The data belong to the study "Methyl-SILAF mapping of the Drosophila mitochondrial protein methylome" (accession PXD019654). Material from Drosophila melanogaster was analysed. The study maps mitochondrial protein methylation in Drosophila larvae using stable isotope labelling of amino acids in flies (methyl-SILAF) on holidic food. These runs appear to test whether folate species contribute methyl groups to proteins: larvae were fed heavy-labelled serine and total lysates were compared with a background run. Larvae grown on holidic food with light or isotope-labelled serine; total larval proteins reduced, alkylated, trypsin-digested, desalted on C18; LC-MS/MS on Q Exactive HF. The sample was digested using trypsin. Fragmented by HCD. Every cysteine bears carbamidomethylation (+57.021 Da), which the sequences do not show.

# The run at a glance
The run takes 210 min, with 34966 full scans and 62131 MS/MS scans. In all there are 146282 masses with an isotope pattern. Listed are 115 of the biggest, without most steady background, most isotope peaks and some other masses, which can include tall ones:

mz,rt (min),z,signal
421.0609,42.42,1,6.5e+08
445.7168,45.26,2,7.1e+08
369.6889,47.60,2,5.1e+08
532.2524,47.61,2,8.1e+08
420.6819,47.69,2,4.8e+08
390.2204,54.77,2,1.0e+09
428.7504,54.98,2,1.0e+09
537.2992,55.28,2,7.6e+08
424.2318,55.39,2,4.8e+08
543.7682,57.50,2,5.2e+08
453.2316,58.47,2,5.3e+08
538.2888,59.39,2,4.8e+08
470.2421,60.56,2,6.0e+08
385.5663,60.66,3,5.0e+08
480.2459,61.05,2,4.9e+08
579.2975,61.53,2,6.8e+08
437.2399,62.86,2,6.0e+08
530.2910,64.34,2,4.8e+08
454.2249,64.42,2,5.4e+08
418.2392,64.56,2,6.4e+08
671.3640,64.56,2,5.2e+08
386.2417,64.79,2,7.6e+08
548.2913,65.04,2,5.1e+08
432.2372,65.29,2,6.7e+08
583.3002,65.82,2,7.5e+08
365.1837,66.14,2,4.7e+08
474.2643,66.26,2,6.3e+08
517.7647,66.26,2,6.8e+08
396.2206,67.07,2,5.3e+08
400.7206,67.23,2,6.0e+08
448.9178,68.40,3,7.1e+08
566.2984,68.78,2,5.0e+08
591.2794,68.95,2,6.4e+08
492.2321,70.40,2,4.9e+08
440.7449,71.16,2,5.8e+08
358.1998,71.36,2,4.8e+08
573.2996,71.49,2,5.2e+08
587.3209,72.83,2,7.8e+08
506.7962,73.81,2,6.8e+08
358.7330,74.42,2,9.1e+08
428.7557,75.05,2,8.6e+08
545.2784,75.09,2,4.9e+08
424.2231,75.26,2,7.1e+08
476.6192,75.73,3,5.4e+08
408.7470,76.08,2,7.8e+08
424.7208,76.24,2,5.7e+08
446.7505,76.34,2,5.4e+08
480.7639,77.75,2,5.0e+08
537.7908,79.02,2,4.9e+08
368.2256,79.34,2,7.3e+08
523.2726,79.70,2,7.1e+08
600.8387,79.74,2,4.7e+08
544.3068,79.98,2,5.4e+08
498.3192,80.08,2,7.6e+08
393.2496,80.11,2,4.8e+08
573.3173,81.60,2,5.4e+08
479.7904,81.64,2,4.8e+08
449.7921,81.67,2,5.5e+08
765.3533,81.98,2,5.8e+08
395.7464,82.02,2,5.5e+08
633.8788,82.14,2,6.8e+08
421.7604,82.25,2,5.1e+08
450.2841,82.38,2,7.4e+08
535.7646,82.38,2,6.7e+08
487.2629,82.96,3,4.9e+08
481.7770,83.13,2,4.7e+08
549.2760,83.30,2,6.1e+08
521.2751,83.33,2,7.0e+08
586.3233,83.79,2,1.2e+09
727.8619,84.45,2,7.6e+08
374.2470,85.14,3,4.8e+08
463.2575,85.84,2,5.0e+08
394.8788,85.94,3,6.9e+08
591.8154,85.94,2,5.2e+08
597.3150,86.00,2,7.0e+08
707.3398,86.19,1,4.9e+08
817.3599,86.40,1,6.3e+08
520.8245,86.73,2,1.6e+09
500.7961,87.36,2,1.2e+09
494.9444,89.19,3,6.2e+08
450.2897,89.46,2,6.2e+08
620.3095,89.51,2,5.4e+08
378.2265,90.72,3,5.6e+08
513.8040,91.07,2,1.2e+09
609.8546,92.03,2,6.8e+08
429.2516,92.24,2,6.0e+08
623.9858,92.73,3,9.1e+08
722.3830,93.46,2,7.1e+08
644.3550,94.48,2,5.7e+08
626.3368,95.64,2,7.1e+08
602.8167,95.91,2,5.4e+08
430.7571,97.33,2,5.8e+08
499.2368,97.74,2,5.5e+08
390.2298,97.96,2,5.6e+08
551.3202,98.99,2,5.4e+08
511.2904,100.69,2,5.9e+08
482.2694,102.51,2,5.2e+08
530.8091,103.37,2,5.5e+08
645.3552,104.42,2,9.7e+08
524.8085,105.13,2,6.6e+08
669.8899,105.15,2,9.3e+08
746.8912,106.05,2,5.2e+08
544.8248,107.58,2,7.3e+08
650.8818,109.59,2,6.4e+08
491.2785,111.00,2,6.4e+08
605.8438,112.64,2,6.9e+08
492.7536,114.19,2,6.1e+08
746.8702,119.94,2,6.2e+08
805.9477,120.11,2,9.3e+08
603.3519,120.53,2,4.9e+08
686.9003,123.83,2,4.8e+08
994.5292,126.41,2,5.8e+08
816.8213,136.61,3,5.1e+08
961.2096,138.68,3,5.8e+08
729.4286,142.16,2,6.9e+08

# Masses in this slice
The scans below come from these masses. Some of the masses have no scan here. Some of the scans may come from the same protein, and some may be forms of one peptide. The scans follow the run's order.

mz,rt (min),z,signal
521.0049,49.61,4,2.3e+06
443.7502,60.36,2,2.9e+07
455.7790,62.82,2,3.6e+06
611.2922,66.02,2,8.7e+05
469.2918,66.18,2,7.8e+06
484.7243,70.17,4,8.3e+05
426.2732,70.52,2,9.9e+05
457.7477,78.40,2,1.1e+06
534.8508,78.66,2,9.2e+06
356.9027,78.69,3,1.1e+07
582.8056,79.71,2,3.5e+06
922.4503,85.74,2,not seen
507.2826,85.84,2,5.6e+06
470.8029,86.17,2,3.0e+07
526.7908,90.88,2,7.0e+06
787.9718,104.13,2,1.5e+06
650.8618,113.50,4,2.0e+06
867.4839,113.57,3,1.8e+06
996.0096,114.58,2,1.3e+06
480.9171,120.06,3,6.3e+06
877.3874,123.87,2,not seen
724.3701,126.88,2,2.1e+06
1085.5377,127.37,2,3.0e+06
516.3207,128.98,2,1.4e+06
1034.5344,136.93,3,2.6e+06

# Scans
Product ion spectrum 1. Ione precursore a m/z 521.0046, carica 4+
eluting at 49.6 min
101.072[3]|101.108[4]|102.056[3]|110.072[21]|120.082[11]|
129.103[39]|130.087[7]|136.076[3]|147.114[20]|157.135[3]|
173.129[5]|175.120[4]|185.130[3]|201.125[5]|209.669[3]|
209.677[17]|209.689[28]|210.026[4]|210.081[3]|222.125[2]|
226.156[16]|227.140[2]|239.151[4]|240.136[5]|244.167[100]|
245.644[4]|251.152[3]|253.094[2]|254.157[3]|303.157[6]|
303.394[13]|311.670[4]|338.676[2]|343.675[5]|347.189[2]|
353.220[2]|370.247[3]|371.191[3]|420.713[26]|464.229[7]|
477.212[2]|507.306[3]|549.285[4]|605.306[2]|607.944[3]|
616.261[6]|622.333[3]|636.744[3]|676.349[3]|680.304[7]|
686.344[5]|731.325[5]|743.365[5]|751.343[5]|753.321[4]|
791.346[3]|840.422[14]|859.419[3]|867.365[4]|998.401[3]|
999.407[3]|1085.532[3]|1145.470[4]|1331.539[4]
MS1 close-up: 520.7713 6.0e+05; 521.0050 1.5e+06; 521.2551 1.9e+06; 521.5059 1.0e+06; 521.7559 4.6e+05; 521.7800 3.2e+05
Interpreted peaks: 101.072 [immonium Q]; 101.108 [a(1)]; 102.056 [immonium E]; 110.072 [immonium H]; 120.082 [immonium F]; 129.103 [y(1)-H2O]; 130.087 [y(1)-NH3]; 147.114 [y(1)]; 226.156 [y(2)-H2O]; 227.140 [y(2)-NH3]; 239.151 [b(2)-H2O]; 240.136 [b(2)-NH3]; 244.167 [y(2)]; 245.644 [b(4)-NH3++]; 251.152 [internal IH]; 253.094 [internal HD]; 254.157 [b(4)++]; 303.157 [b(5)-NH3++]; 311.670 [b(5)++]; 338.676 [b(6)-NH3++]; 347.189 [b(6)++]; 353.220 [b(3)-NH3]; 370.247 [b(3)]; 507.306 [b(4)]; 605.306 [b(5)-NH3]; 622.333 [b(5)]; 676.349 [b(6)-NH3]; 731.325 [y(6)]; 859.419 [y(7)]; 1085.532 [b(9)]
Leading candidate: KQIHDAFMNHKDEQDPK [99%]

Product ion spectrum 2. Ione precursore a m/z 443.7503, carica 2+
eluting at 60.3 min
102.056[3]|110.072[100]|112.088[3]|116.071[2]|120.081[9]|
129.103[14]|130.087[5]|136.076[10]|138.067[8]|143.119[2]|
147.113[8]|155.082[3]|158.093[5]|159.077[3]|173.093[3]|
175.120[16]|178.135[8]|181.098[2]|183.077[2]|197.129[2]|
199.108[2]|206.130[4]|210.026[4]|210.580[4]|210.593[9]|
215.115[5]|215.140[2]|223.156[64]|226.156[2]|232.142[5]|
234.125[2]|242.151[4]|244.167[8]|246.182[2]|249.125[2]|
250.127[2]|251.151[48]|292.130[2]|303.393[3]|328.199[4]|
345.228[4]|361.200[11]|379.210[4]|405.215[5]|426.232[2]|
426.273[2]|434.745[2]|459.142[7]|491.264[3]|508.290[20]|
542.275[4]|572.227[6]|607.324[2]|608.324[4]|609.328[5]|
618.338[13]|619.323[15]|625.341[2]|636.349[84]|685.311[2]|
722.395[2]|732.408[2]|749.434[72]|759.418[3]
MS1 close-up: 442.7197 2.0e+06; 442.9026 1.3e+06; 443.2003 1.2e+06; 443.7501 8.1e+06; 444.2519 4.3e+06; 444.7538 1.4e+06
Interpreted peaks: 110.072 [immonium H]; 112.088 [immonium R-NH3]; 136.076 [immonium Y]; 158.093 [y(1)-NH3]; 175.120 [y(1)]; 215.115 [y(2)-NH3]; 223.156 [a(2)]; 232.142 [y(2)]; 242.151 [internal LQ]; 251.151 [b(2)]; 292.130 [internal QY]; 328.199 [y(3)-NH3]; 345.228 [y(3)]; 361.200 [b(3)-H2O]; 379.210 [b(3)]; 405.215 [internal LQY]; 434.745 [precursor-H2O++]; 491.264 [y(4)-NH3]; 508.290 [y(4)]; 542.275 [b(4)]; 619.323 [y(5)-NH3]; 636.349 [y(5)]; 732.408 [y(6)-NH3]; 749.434 [y(6)]
Leading candidate: HLQYLGR [99%]

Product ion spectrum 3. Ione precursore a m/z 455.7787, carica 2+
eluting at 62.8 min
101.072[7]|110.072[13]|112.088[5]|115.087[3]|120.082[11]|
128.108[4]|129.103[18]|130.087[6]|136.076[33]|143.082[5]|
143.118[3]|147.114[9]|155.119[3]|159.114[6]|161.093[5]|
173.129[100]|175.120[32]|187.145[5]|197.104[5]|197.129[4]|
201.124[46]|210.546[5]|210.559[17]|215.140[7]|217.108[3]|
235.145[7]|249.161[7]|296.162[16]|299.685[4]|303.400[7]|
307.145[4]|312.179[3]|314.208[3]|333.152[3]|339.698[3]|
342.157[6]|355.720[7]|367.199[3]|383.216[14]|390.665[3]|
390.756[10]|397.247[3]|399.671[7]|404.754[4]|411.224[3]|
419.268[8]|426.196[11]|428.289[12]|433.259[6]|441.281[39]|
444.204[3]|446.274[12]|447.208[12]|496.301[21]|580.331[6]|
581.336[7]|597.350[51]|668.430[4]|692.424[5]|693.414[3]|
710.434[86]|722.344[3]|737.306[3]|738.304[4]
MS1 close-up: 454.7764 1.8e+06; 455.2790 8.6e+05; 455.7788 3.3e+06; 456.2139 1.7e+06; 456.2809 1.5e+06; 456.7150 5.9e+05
Interpreted peaks: 110.072 [immonium H]; 112.088 [immonium R-NH3]; 173.129 [a(2)]; 175.120 [y(1)]; 187.145 [internal LT-CO]; 197.129 [internal LT-H2O]; 201.124 [b(2)]; 215.140 [internal LT]; 312.179 [y(2)]; 314.208 [b(3)]; 355.720 [y(6)++]; 383.216 [y(3)]; 397.247 [b(4)-H2O]; 496.301 [y(4)]; 597.350 [y(5)]; 692.424 [y(6)-H2O]; 693.414 [y(6)-NH3]; 710.434 [y(6)]
Leading candidate: TVLTIAHR [99%]

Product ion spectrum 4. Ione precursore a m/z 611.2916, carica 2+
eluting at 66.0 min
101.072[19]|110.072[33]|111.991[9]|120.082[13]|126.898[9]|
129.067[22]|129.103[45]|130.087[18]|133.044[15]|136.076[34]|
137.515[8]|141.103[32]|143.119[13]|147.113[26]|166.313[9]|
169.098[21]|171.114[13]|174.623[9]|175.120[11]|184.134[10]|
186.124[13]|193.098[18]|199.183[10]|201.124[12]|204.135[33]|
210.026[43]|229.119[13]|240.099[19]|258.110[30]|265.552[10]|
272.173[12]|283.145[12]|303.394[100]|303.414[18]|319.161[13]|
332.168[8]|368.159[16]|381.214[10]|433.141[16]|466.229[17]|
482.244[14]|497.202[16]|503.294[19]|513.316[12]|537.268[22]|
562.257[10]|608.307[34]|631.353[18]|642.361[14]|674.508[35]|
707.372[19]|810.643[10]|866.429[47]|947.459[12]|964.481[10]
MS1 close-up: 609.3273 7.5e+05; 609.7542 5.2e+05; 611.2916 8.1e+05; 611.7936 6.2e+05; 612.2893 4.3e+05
Interpreted peaks: 101.072 [immonium Q]; 120.082 [immonium F]; 129.103 [y(1)-H2O]; 130.087 [y(1)-NH3]; 147.113 [y(1)]; 186.124 [y(2)-H2O]; 204.135 [y(2)]; 240.099 [b(2)-H2O]; 258.110 [b(2)]; 319.161 [y(3)]; 368.159 [b(3)-H2O]; 466.229 [y(4)]; 497.202 [b(4)-H2O]; 537.268 [y(5)]; 608.307 [y(6)]; 707.372 [y(7)]; 947.459 [y(9)-NH3]; 964.481 [y(9)]
Leading candidate: EQQEVAAFDGK [99%]

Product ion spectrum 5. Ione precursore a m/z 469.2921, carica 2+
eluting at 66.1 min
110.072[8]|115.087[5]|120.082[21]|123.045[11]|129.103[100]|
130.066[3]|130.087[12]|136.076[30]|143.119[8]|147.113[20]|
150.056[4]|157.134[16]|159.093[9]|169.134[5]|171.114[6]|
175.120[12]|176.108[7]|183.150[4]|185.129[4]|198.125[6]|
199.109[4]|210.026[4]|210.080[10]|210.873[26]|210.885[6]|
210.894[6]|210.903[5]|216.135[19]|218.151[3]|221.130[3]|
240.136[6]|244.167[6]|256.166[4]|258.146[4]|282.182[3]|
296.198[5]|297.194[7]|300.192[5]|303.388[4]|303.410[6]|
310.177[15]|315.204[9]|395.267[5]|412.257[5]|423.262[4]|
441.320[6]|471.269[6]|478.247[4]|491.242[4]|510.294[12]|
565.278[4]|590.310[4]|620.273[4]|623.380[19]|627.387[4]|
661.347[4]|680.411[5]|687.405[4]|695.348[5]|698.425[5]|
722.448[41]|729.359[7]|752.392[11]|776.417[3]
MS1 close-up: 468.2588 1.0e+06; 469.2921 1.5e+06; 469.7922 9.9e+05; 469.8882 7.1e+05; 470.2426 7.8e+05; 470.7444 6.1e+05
Interpreted peaks: 129.103 [y(1)-H2O]; 130.087 [y(1)-NH3]; 136.076 [immonium Y]; 147.113 [y(1)]; 198.125 [b(2)-H2O]; 199.109 [b(2)-NH3]; 216.135 [b(2)]; 282.182 [internal VIS-H2O]; 297.194 [b(3)-H2O]; 300.192 [internal VIS]; 310.177 [y(2)]; 315.204 [b(3)]; 423.262 [y(3)]; 510.294 [y(4)]; 623.380 [y(5)]; 722.448 [y(6)]
Leading candidate: SKVISLYK [99%]

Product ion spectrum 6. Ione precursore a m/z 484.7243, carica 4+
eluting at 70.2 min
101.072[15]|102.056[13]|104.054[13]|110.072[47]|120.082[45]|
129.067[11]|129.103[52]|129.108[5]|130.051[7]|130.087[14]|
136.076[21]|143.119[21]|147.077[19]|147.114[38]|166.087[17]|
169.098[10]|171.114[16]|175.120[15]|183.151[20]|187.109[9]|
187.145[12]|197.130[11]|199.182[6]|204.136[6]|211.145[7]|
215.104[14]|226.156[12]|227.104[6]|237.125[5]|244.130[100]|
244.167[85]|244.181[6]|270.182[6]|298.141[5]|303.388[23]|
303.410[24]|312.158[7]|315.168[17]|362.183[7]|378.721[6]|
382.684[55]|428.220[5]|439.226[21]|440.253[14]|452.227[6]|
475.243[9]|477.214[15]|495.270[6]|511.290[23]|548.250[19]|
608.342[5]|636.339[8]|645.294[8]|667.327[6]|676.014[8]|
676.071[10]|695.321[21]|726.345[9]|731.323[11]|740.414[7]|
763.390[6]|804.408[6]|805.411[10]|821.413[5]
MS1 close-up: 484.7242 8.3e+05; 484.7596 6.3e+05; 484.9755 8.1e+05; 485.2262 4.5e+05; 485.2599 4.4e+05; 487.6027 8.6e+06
Compared with scan 1, this peptide measures about 145.12 Da lighter. The peaks in common include that scan's y(1), y(2) and y(6). Shifted by that mass: that scan's b(4) to 362.183 (b(3) here), b(5) to 477.214 (b(4) here).
Interpreted peaks: 101.072 [immonium Q]; 102.056 [immonium E]; 104.054 [immonium M]; 110.072 [immonium H]; 120.082 [immonium F]; 129.103 [y(1)-H2O]; 130.087 [y(1)-NH3]; 147.114 [y(1)]; 197.130 [a(2)]; 226.156 [y(2)-H2O]; 244.130 [y(4)++]; 244.167 [y(2)]; 362.183 [b(3)]; 477.214 [b(4)]; 548.250 [b(5)]; 667.327 [a(6)]; 695.321 [b(6)]; 731.323 [y(6)]
Leading candidate: (pyro)-QIHDAFMNHKDEQDPK [98%]

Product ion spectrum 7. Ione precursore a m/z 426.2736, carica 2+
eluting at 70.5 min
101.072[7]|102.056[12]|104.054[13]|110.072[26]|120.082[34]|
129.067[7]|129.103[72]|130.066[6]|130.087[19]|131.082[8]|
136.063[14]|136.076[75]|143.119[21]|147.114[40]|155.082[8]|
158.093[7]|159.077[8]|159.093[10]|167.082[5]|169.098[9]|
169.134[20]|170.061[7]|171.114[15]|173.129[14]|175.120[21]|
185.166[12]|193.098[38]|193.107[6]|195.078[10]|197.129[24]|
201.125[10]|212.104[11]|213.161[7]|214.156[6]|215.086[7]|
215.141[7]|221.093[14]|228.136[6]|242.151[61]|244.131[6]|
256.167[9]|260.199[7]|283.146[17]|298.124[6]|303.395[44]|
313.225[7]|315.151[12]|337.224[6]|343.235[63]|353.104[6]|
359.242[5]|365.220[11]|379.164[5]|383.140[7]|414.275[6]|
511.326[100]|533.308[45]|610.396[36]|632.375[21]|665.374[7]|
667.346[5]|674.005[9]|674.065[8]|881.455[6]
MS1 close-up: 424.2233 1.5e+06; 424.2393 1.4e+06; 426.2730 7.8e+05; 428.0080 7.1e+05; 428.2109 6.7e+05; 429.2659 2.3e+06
Interpreted peaks: 101.072 [a(2)]; 129.067 [b(2)]; 129.103 [y(1)-H2O]; 130.087 [y(1)-NH3]; 147.114 [y(1)]; 214.156 [a(3)]; 242.151 [b(3)]; 256.167 [y(5)++]; 343.235 [y(3)]; 365.220 [internal VPAP]; 414.275 [y(4)]; 511.326 [y(5)]; 610.396 [y(6)]
Leading candidate: AGIVPAPVK [99%]

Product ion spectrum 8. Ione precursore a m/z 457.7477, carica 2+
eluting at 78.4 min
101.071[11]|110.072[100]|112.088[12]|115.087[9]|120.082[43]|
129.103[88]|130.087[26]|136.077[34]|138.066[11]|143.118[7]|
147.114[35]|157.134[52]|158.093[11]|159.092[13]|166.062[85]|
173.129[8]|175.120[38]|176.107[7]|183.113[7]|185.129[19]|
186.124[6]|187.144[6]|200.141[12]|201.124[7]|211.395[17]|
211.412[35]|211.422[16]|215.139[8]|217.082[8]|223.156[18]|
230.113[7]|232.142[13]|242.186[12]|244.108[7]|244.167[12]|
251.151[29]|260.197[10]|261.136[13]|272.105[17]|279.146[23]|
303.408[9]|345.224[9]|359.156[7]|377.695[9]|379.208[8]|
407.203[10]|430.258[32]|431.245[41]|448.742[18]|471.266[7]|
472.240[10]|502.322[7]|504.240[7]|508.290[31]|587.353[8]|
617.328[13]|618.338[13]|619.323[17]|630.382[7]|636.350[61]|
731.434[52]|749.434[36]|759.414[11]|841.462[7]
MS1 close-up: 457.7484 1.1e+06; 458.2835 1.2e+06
Compared with scan 2, the neutral mass is about 27.99 Da heavier. Shared peaks include that scan's y(1), y(2), y(3), y(4), y(5) and y(6). Shifted by that mass: that scan's b(2) to 279.146, b(3) to 407.203.
Interpreted peaks: 101.071 [immonium Q]; 110.072 [immonium H]; 112.088 [immonium R-NH3]; 136.077 [immonium Y]; 138.066 [a(1)]; 158.093 [y(1)-NH3]; 166.062 [b(1)]; 175.120 [y(1)]; 232.142 [y(2)]; 251.151 [a(2)]; 261.136 [b(2)-H2O]; 279.146 [b(2)]; 345.224 [y(3)]; 379.208 [a(3)]; 407.203 [b(3)]; 448.742 [precursor-H2O++]; 508.290 [y(4)]; 619.323 [y(5)-NH3]; 636.350 [y(5)]; 749.434 [y(6)]
Leading candidate: (fo)-HLQYLGR [90%]

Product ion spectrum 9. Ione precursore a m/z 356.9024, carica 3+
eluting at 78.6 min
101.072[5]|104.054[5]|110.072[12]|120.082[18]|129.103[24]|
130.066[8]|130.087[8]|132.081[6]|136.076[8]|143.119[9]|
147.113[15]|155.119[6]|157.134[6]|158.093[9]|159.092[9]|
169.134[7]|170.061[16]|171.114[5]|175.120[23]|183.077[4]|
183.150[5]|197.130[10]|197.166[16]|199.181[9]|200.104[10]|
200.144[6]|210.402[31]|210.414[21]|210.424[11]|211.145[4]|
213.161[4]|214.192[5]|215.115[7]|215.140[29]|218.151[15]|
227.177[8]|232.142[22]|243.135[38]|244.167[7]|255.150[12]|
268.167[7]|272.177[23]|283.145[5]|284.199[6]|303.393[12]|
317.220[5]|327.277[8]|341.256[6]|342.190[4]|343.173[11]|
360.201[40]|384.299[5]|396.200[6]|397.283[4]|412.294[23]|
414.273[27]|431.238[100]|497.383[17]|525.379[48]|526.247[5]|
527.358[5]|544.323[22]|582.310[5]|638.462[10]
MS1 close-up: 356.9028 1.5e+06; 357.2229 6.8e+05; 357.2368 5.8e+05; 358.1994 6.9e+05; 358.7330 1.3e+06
Interpreted peaks: 101.072 [immonium Q]; 158.093 [y(1)-NH3]; 175.120 [y(1)]; 214.192 [a(2)]; 215.115 [y(2)-NH3]; 232.142 [y(2)]; 284.199 [internal IVA]; 341.256 [b(3)]; 342.190 [y(3)-H2O]; 343.173 [y(3)-NH3]; 360.201 [y(3)]; 384.299 [a(4)]; 397.283 [internal IVAL]; 412.294 [b(4)]; 431.238 [y(4)]; 497.383 [a(5)]; 525.379 [b(5)]; 544.323 [y(5)]; 638.462 [b(6)]
Leading candidate: KIVALLAQGR [99%]

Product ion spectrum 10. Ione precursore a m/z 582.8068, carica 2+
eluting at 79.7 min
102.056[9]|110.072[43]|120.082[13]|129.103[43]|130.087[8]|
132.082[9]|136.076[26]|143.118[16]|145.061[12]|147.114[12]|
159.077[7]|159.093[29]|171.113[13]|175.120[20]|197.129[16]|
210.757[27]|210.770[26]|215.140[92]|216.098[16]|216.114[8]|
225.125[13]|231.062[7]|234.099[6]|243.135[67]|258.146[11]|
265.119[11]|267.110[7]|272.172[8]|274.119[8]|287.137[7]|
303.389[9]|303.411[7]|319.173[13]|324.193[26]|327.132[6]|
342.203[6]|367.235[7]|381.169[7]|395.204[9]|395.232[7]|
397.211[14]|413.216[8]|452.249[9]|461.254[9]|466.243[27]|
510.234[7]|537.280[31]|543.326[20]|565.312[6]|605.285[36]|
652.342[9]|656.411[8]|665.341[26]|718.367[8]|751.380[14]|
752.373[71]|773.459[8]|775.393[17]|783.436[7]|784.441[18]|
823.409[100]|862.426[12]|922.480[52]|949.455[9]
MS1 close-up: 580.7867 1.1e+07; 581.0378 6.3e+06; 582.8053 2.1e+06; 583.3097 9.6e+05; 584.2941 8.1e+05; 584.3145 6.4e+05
Interpreted peaks: 102.056 [a(1)]; 120.082 [immonium F]; 143.118 [internal VA-CO]; 145.061 [internal GS]; 159.077 [internal AS]; 171.113 [internal VA]; 175.120 [y(1)]; 215.140 [a(2)]; 216.098 [internal SQ]; 225.125 [b(2)-H2O]; 243.135 [b(2)]; 258.146 [internal VAS]; 287.137 [internal ASQ]; 319.173 [y(3)]; 324.193 [b(3)-H2O]; 342.203 [b(3)]; 395.232 [b(4)-H2O]; 466.243 [y(4)]; 537.280 [y(5)]; 665.341 [y(6)]; 752.373 [y(7)]; 823.409 [y(8)]; 922.480 [y(9)]
Leading candidate: ELVASQAFGSR [99%]

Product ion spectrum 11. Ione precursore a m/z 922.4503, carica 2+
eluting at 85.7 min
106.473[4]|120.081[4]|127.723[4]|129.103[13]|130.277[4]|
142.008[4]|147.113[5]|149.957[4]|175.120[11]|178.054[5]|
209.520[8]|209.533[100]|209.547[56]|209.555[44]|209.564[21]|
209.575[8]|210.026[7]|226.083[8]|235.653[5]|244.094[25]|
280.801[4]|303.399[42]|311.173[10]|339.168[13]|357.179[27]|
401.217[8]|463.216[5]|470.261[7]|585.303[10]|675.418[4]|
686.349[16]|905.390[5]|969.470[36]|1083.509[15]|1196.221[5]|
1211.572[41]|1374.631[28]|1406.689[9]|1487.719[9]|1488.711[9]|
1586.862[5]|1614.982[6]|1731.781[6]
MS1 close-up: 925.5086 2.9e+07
Interpreted peaks: 175.120 [y(1)]; 226.083 [b(2)-H2O]; 244.094 [b(2)]; 339.168 [b(3)-H2O]; 357.179 [b(3)]; 401.217 [y(3)]; 470.261 [b(4)]; 585.303 [y(5)]; 686.349 [y(6)]; 969.470 [y(9)]; 1083.509 [y(10)]; 1211.572 [y(12)]; 1374.631 [y(13)]; 1487.719 [y(14)]; 1488.711 [y(14) isotope]
Leading candidate: ENILYGANPGETPSPER [99%]

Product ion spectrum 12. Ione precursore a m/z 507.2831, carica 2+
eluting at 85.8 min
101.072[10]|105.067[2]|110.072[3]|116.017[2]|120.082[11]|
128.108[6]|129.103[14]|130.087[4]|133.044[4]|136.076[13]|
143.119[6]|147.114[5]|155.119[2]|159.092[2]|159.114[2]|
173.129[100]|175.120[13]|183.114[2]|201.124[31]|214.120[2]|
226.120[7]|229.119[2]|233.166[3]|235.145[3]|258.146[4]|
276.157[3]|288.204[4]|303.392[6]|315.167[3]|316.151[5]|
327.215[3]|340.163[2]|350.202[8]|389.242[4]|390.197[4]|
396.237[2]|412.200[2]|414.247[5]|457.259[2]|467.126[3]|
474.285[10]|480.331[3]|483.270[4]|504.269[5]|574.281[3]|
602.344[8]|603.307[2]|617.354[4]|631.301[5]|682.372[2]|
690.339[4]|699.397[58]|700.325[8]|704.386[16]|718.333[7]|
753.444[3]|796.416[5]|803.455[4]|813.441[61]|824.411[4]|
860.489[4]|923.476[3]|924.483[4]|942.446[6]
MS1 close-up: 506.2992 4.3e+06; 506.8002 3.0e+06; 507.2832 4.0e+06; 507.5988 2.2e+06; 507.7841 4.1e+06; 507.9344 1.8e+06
Interpreted peaks: 101.072 [immonium Q]; 159.092 [immonium W]; 173.129 [a(2)]; 175.120 [y(1)]; 183.114 [b(2)-H2O]; 201.124 [b(2)]; 214.120 [internal VN]; 226.120 [internal PQ]; 288.204 [y(2)]; 315.167 [b(3)]; 340.163 [internal NPQ]; 350.202 [y(5)++]; 412.200 [internal PQW]; 457.259 [y(3)-NH3]; 474.285 [y(3)]; 602.344 [y(4)]; 682.372 [y(5)-NH3]; 699.397 [y(5)]; 796.416 [y(6)-NH3]; 813.441 [y(6)]
Leading candidate: TVNPQWLR [99%]
Likely interfering peptide: RGISCGSVSLDLEK, 3+, precursor 507.60. Ions: 147.114 [y(1)]; 276.157 [y(2)]; 327.215 [b(3)]; 389.242 [y(3)]; 414.247 [b(4)]; 504.269 [y(4)]; 574.281 [b(5)]; 617.354 [y(5)]; 631.301 [b(6)]; 704.386 [y(6)]; 718.333 [b(7)]; 803.455 [y(7)]

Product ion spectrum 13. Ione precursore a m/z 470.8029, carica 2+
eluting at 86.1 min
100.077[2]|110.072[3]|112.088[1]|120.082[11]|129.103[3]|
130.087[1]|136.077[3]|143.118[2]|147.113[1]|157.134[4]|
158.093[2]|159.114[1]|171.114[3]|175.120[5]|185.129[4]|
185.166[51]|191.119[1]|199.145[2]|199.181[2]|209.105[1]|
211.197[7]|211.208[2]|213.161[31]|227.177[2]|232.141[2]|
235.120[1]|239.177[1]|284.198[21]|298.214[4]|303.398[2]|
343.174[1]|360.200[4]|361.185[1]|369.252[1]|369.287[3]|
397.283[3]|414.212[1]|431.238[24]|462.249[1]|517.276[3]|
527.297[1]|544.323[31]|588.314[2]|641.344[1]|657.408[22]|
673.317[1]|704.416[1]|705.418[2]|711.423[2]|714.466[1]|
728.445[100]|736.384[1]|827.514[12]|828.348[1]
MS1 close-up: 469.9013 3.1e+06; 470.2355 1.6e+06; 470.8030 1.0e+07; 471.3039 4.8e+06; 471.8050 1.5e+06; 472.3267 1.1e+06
Relative to scan 9, the neutral mass is about 128.09 Da lighter. Shared peaks include that scan's y(1), y(2), y(3), y(4) and y(5). Shifted by that mass: scan 9's b(3) to 213.161 (b(2) here), b(4) to 284.198 (b(3) here), b(5) to 397.283 (b(4) here).
Interpreted peaks: 112.088 [immonium R-NH3]; 143.118 [internal VA-CO]; 157.134 [internal AL-CO]; 158.093 [y(1)-NH3]; 171.114 [internal VA]; 175.120 [y(1)]; 185.129 [internal AL]; 185.166 [a(2)]; 199.181 [internal LL-CO]; 213.161 [b(2)]; 227.177 [internal LL]; 232.141 [y(2)]; 284.198 [b(3)]; 298.214 [internal ALL]; 343.174 [y(3)-NH3]; 360.200 [y(3)]; 369.252 [internal ALLA]; 369.287 [a(4)]; 397.283 [b(4)]; 414.212 [y(4)-NH3]; 431.238 [y(4)]; 527.297 [y(5)-NH3]; 544.323 [y(5)]; 657.408 [y(6)]; 711.423 [y(7)-NH3]; 728.445 [y(7)]; 827.514 [y(8)]
Leading candidate: IVALLAQGR [99%]

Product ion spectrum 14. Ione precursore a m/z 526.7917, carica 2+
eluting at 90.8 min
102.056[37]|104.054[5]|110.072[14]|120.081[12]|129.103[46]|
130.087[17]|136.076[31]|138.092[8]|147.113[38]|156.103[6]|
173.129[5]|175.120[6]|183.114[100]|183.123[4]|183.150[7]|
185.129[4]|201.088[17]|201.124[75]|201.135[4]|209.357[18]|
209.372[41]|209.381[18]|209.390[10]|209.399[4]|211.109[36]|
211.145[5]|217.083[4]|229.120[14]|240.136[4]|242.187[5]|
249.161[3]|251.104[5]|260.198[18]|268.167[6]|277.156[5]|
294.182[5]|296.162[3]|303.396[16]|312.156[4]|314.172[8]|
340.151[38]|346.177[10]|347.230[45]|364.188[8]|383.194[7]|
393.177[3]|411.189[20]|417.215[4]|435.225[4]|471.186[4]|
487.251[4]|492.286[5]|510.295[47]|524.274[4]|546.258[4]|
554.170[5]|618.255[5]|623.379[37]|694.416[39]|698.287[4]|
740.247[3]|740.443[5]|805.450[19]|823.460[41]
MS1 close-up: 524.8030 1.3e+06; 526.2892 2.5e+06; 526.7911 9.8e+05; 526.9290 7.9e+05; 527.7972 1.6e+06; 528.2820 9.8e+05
Interpreted peaks: 102.056 [a(1)]; 129.103 [y(1)-H2O]; 130.087 [y(1)-NH3]; 136.076 [immonium Y]; 147.113 [y(1)]; 185.129 [internal AL]; 201.088 [internal EA]; 201.124 [a(2)]; 211.109 [b(2)-H2O]; 229.120 [b(2)]; 242.187 [y(2)-H2O]; 249.161 [internal LY-CO]; 251.104 [internal YS]; 260.198 [y(2)]; 277.156 [internal LY]; 296.162 [internal EAL-H2O]; 314.172 [internal EAL]; 340.151 [b(3)-H2O]; 346.177 [internal LYS-H2O]; 347.230 [y(3)]; 364.188 [internal LYS]; 411.189 [b(4)-H2O]; 435.225 [internal ALYS]; 492.286 [y(4)-H2O]; 510.295 [y(4)]; 524.274 [b(5)-H2O]; 623.379 [y(5)]; 694.416 [y(6)]; 805.450 [y(7)-H2O]; 823.460 [y(7)]
Leading candidate: EVEALYSLK as its M+1 isotope [99%]

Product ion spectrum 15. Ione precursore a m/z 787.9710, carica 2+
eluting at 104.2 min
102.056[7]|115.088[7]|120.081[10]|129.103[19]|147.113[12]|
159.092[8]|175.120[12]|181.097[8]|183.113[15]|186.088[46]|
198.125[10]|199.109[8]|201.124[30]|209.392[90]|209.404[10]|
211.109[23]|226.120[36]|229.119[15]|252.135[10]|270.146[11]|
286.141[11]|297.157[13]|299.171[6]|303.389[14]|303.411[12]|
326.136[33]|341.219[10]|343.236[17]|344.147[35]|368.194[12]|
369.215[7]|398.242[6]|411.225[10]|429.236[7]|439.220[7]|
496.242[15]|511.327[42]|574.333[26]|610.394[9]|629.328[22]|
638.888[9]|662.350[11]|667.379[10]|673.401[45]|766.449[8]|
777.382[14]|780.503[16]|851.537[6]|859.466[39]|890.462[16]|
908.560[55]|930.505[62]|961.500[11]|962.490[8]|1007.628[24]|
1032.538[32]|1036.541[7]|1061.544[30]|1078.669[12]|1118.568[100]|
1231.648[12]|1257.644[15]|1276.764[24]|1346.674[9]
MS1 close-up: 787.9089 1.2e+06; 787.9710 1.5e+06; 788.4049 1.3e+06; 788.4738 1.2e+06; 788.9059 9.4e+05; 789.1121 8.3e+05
Relative to scan 7, this peptide measures about 723.39 Da heavier. Recurring here: scan 7's y(1), y(3), y(5) and y(6).
Interpreted peaks: 129.103 [y(1)-H2O]; 147.113 [y(1)]; 186.088 [b(2)]; 252.135 [internal PTA-H2O]; 270.146 [internal PTA]; 299.171 [b(3)]; 341.219 [internal AGIV]; 343.236 [y(3)]; 369.215 [internal PTAV]; 511.327 [y(5)]; 610.394 [y(6)]; 638.888 [y(14)++]; 667.379 [b(7)]; 780.503 [y(8)]; 851.537 [y(9)]; 908.560 [y(10)]; 1007.628 [y(11)]; 1078.669 [y(12)]; 1276.764 [y(14)]
Leading candidate: ANLPTAVGAGIVPAPVK [99%]
Likely interfering peptide: EVDIGMAADVGTLQR, 2+, precursor 787.90. Ions: 175.120 [y(1)]; 229.119 [b(2)]; 344.147 [b(3)]; 574.333 [y(5)]; 673.401 [y(6)]; 859.466 [y(8)]; 930.505 [y(9)]; 1061.544 [y(10)]; 1118.568 [y(11)]; 1231.648 [y(12)]; 1346.674 [y(13)]

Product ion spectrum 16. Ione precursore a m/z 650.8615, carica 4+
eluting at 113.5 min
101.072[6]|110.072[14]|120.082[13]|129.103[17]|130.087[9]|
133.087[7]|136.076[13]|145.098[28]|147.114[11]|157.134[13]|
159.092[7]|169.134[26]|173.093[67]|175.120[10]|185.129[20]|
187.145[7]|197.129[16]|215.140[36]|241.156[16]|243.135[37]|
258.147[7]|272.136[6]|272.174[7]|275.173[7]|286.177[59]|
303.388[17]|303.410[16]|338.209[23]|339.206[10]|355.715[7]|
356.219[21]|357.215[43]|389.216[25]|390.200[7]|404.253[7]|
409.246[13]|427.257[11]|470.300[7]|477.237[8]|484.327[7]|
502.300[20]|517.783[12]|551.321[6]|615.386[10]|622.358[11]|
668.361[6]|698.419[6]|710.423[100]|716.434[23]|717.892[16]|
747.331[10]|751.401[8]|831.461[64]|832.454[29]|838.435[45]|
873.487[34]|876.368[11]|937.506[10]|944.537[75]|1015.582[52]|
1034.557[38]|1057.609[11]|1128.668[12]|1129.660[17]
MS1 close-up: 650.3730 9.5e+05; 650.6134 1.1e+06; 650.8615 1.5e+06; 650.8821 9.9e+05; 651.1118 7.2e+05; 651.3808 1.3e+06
Interpreted peaks: 120.082 [immonium F]; 129.103 [y(1)-H2O]; 130.087 [y(1)-NH3]; 147.114 [y(1)]; 272.136 [b(2)]; 404.253 [y(4)]; 517.783 [y(10)++]; 551.321 [y(5)]; 622.358 [y(6)]; 717.892 [b(14)-H2O++]; 751.401 [y(7)]; 838.435 [y(8)]; 937.506 [y(9)]; 1034.557 [y(10)]
Leading candidate: DRPVKDVVIANSGTLPVSEAFSVAK as its M+1 isotope [75%] or DRPVKDVVIAN(deam)SGTLPVSEAFSVAK [15%]
The extra dalton could be deamidation or an isotope peak.

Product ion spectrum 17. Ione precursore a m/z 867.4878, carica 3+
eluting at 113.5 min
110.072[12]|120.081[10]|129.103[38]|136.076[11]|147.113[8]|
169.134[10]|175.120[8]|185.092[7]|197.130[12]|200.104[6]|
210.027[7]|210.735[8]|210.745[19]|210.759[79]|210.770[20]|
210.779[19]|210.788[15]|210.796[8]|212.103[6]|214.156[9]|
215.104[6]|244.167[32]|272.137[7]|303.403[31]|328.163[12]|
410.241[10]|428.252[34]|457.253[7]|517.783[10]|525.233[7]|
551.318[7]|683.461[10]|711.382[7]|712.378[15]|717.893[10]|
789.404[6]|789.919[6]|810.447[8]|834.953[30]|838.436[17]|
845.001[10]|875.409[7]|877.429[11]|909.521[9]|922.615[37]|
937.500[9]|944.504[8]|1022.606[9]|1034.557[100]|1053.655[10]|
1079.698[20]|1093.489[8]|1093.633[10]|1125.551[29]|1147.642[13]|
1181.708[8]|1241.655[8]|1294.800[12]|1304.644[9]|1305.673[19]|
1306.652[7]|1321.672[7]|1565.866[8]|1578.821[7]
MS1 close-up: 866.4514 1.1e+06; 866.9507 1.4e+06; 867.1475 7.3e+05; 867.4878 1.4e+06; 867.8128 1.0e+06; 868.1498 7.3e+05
Interpreted peaks: 120.081 [immonium F]; 129.103 [y(1)-H2O]; 147.113 [y(1)]; 272.137 [b(2)]; 517.783 [y(10)++]; 551.318 [y(5)]; 711.382 [b(6)]; 717.893 [b(14)-H2O++]; 810.447 [b(7)]; 838.436 [y(8)]; 909.521 [b(8)]; 937.500 [y(9)]; 1022.606 [b(9)]; 1034.557 [y(10)]; 1093.633 [b(10)]; 1147.642 [y(11)]; 1565.866 [b(15)]
Leading candidate: DRPVKDVVIANSGTLPVSEAFSVAK as its M+1 isotope [90%]

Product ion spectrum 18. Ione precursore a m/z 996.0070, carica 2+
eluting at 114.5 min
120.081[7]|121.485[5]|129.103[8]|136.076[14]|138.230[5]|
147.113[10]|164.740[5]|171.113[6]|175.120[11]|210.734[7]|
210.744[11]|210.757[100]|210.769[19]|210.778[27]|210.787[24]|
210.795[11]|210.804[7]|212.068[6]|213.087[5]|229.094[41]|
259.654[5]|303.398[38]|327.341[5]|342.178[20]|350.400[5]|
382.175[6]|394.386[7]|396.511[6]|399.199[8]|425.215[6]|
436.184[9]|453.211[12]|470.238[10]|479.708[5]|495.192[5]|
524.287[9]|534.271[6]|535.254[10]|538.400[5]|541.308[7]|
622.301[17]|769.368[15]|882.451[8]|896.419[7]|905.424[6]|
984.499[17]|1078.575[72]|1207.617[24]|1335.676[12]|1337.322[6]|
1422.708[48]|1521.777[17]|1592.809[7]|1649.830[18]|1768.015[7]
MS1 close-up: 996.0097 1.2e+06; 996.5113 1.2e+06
Interpreted peaks: 120.081 [immonium F]; 171.113 [internal IG]; 175.120 [y(1)]; 212.068 [b(2)-NH3]; 229.094 [b(2)]; 342.178 [b(3)]; 382.175 [b(4)-NH3]; 399.199 [b(4)]; 453.211 [b(5)-NH3]; 470.238 [b(5)]; 622.301 [y(5)]; 769.368 [y(6)]; 882.451 [y(7)]; 896.419 [b(9)-NH3]; 1078.575 [y(9)]; 1207.617 [y(10)]; 1335.676 [y(11)]; 1422.708 [y(12)]; 1521.777 [y(13)]; 1592.809 [y(14)]; 1649.830 [y(15)]
Leading candidate: NNIGAVSQEPVLFSCSIR [99%]

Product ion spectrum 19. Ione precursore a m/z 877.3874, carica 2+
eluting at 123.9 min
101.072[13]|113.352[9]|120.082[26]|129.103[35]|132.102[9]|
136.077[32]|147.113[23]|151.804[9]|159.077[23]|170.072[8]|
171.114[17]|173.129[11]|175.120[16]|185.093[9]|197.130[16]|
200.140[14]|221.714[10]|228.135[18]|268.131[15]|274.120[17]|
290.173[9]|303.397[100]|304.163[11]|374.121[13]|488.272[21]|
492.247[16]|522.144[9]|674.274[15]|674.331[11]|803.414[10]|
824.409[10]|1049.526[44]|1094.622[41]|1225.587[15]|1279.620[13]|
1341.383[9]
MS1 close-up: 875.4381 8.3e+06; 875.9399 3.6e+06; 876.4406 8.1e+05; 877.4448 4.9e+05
Interpreted peaks: no ion series assigned
Leading candidate: no reliable match

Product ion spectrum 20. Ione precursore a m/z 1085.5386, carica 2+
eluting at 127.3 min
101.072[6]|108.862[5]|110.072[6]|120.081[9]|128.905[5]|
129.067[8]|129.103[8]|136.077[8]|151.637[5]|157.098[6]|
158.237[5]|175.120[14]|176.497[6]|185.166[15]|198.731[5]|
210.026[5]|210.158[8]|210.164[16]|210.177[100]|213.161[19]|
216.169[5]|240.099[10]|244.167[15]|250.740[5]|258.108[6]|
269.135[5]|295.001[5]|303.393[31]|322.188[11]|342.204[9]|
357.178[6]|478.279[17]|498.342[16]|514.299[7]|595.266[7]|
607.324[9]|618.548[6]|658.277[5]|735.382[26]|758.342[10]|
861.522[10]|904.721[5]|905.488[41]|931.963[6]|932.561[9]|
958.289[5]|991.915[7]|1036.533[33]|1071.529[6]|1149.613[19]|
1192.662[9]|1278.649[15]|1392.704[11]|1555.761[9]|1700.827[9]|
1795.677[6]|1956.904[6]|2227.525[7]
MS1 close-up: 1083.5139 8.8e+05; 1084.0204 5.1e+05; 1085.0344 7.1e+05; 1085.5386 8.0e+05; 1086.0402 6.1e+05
Interpreted peaks: 101.072 [immonium Q]; 120.081 [immonium F]; 136.077 [immonium Y]; 175.120 [y(1)]; 185.166 [a(2)]; 213.161 [b(2)]; 322.188 [y(2)]; 342.204 [b(3)]; 357.178 [internal VEQ]; 478.279 [y(4)]; 607.324 [y(5)]; 735.382 [y(6)]; 905.488 [y(8)]; 1036.533 [y(9)]; 1149.613 [y(10)]; 1278.649 [y(11)]; 1392.704 [y(12)]; 1555.761 [y(13)]; 1956.904 [y(17)]
Leading candidate: IVEQGSYNELMGIQEGVFR as its M+1 isotope [95%] or IVEQ(deam)GSYNELMGIQEGVFR [5%]
The extra dalton could be deamidation or an isotope peak.

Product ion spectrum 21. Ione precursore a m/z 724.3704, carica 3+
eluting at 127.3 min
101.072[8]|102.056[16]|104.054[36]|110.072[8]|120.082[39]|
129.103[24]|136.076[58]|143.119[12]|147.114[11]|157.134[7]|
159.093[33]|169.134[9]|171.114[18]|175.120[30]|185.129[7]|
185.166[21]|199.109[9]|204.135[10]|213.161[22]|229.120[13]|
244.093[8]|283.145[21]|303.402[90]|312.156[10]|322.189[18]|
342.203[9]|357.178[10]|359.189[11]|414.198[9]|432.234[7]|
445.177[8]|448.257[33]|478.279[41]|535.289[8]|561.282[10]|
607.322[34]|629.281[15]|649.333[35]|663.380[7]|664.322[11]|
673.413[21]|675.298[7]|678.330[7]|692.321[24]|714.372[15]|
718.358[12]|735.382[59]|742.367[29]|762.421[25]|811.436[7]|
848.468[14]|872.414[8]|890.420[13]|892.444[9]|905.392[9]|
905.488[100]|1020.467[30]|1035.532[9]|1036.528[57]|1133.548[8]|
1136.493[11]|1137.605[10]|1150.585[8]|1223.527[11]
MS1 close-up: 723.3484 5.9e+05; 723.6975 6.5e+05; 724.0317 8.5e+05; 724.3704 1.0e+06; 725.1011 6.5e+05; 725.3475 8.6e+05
Interpreted peaks: 101.072 [immonium Q]; 102.056 [immonium E]; 104.054 [immonium M]; 120.082 [immonium F]; 136.076 [immonium Y]; 143.119 [internal GI-CO]; 171.114 [internal GI]; 175.120 [y(1)]; 185.166 [a(2)]; 213.161 [b(2)]; 229.120 [internal VE]; 244.093 [internal NE]; 322.189 [y(2)]; 342.203 [b(3)]; 357.178 [internal VEQ]; 359.189 [y(6)-H2O++]; 414.198 [internal VEQG]; 478.279 [y(4)]; 607.322 [y(5)]; 718.358 [y(6)-NH3]; 735.382 [y(6)]; 848.468 [y(7)]; 905.488 [y(8)]; 1020.467 [b(9)]; 1036.528 [y(9)]; 1133.548 [b(10)]
Leading candidate: IVEQGSYNELMGIQEGVFR as its M+2 isotope [90%]

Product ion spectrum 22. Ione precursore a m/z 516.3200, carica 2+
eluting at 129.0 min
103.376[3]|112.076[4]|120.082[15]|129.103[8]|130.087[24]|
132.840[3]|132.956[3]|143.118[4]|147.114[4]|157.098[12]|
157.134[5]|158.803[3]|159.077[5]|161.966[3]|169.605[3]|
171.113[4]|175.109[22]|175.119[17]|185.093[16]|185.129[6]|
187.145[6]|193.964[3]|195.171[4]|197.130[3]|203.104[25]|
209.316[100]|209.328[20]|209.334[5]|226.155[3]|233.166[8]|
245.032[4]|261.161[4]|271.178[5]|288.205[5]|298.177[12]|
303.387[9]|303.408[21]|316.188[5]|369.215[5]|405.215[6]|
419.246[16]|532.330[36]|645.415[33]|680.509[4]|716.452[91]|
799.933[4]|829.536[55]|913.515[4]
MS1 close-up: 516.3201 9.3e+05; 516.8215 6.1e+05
Interpreted peaks: 157.134 [internal IA-CO]; 175.109 [a(2)]; 175.119 [y(1)]; 185.093 [b(2)-H2O]; 185.129 [internal IA]; 203.104 [b(2)]; 271.178 [y(2)-NH3]; 288.205 [y(2)]; 298.177 [b(3)-H2O]; 316.188 [b(3)]; 369.215 [b(4)-H2O]; 419.246 [y(3)]; 532.330 [y(4)]; 645.415 [y(5)]; 716.452 [y(6)]; 829.536 [y(7)]
Leading candidate: TTIALLMLR [99%]

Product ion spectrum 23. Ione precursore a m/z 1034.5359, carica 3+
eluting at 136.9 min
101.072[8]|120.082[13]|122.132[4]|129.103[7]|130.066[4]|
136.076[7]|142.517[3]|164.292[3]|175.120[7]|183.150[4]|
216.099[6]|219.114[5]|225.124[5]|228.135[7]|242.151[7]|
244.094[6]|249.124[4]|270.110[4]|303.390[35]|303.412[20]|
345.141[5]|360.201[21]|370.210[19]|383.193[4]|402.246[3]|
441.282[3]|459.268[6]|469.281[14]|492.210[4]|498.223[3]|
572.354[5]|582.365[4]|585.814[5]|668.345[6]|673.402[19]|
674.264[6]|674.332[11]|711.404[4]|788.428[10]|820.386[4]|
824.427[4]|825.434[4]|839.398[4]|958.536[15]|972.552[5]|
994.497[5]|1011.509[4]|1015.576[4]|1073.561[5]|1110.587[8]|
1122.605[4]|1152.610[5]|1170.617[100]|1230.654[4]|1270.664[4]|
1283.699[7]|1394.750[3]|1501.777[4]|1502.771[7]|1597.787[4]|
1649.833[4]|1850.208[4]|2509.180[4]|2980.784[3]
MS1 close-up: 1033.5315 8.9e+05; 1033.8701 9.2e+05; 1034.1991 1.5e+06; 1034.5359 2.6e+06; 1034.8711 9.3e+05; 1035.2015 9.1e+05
Interpreted peaks: 101.072 [immonium Q]; 120.082 [immonium F]; 175.120 [y(1)]; 216.099 [internal SQ]; 225.124 [b(2)-NH3]; 228.135 [internal QV]; 242.151 [b(2)]; 244.094 [internal DQ]; 249.124 [internal FT]; 270.110 [internal PDG]; 345.141 [internal TDQ]; 360.201 [y(3)]; 370.210 [b(3)]; 383.193 [internal LPDG]; 441.282 [a(4)]; 459.268 [y(4)]; 469.281 [b(4)]; 492.210 [internal QFTD]; 498.223 [internal PDGLD]; 572.354 [y(5)]; 582.365 [b(5)]; 585.814 [y(11)++]; 673.402 [y(6)]; 711.404 [b(6)]; 788.428 [y(7)]; 958.536 [y(9)]; 994.497 [b(9)-NH3]; 1011.509 [b(9)]; 1073.561 [y(10)]; 1110.587 [b(10)]; 1152.610 [y(11)-H2O]; 1170.617 [y(11)]; 1283.699 [y(12)]; 1394.750 [y(13)-NH3]
Leading candidate: LQQVIEDANVSQFTDQLPDGLDTLVGQR as its M+2 isotope [98%]

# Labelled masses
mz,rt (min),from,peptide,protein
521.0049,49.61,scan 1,KQIHDAFMNHKDEQDPK,osi
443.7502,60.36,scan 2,HLQYLGR,osi
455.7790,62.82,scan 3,TVLTIAHR,EG:171D11.2
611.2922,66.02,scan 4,EQQEVAAFDGK,EG:171D11.2
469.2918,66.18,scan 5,SKVISLYK,osi
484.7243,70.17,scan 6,(pyro)-QIHDAFMNHKDEQDPK,osi
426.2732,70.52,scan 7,AGIVPAPVK,EG:171D11.2
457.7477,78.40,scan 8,(fo)-HLQYLGR,osi
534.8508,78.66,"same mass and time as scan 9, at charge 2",KIVALLAQGR,osi
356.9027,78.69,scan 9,KIVALLAQGR,osi
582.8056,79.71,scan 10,ELVASQAFGSR,EG:171D11.2
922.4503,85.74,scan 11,ENILYGANPGETPSPER,EG:171D11.2
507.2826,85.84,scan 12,TVNPQWLR,EG:171D11.2
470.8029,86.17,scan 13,IVALLAQGR,osi
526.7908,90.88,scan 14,EVEALYSLK as its M+1 isotope,osi
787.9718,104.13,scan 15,ANLPTAVGAGIVPAPVK,EG:171D11.2
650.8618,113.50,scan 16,DRPVKDVVIANSGTLPVSEAFSVAK as its M+1 isotope (uncertain),Peptidyl-prolyl cis-trans isomerase (Q9W227)
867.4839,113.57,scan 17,DRPVKDVVIANSGTLPVSEAFSVAK as its M+1 isotope,Peptidyl-prolyl cis-trans isomerase (Q9W227)
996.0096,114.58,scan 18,NNIGAVSQEPVLFSCSIR,EG:171D11.2
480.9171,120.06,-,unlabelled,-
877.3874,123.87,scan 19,unlabelled,-
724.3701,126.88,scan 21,IVEQGSYNELMGIQEGVFR as its M+2 isotope,EG:171D11.2
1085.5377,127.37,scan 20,IVEQGSYNELMGIQEGVFR as its M+1 isotope,EG:171D11.2
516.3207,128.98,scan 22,TTIALLMLR,EG:171D11.2
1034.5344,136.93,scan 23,LQQVIEDANVSQFTDQLPDGLDTLVGQR as its M+2 isotope,EG:171D11.2

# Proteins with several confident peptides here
- Scans 1, 2, 5, 6, 8, 9, 13 and 14: 7 peptides of Electron transfer flavoprotein regulatory factor 1 homolog (osi, Q9VJG4). These scans cover residues 6-20, 33-59 and 64-72 of its 85 residues.
- Scans 3, 4, 7, 10, 11, 12, 15, 18, 20, 21, 22 and 23: 11 peptides of LD18126p (EG:171D11.2, Q8SWW9). These scans cover residues 87-103, 324-334, 487-495, 513-583, 637-644 and 662-691 of its 692 residues.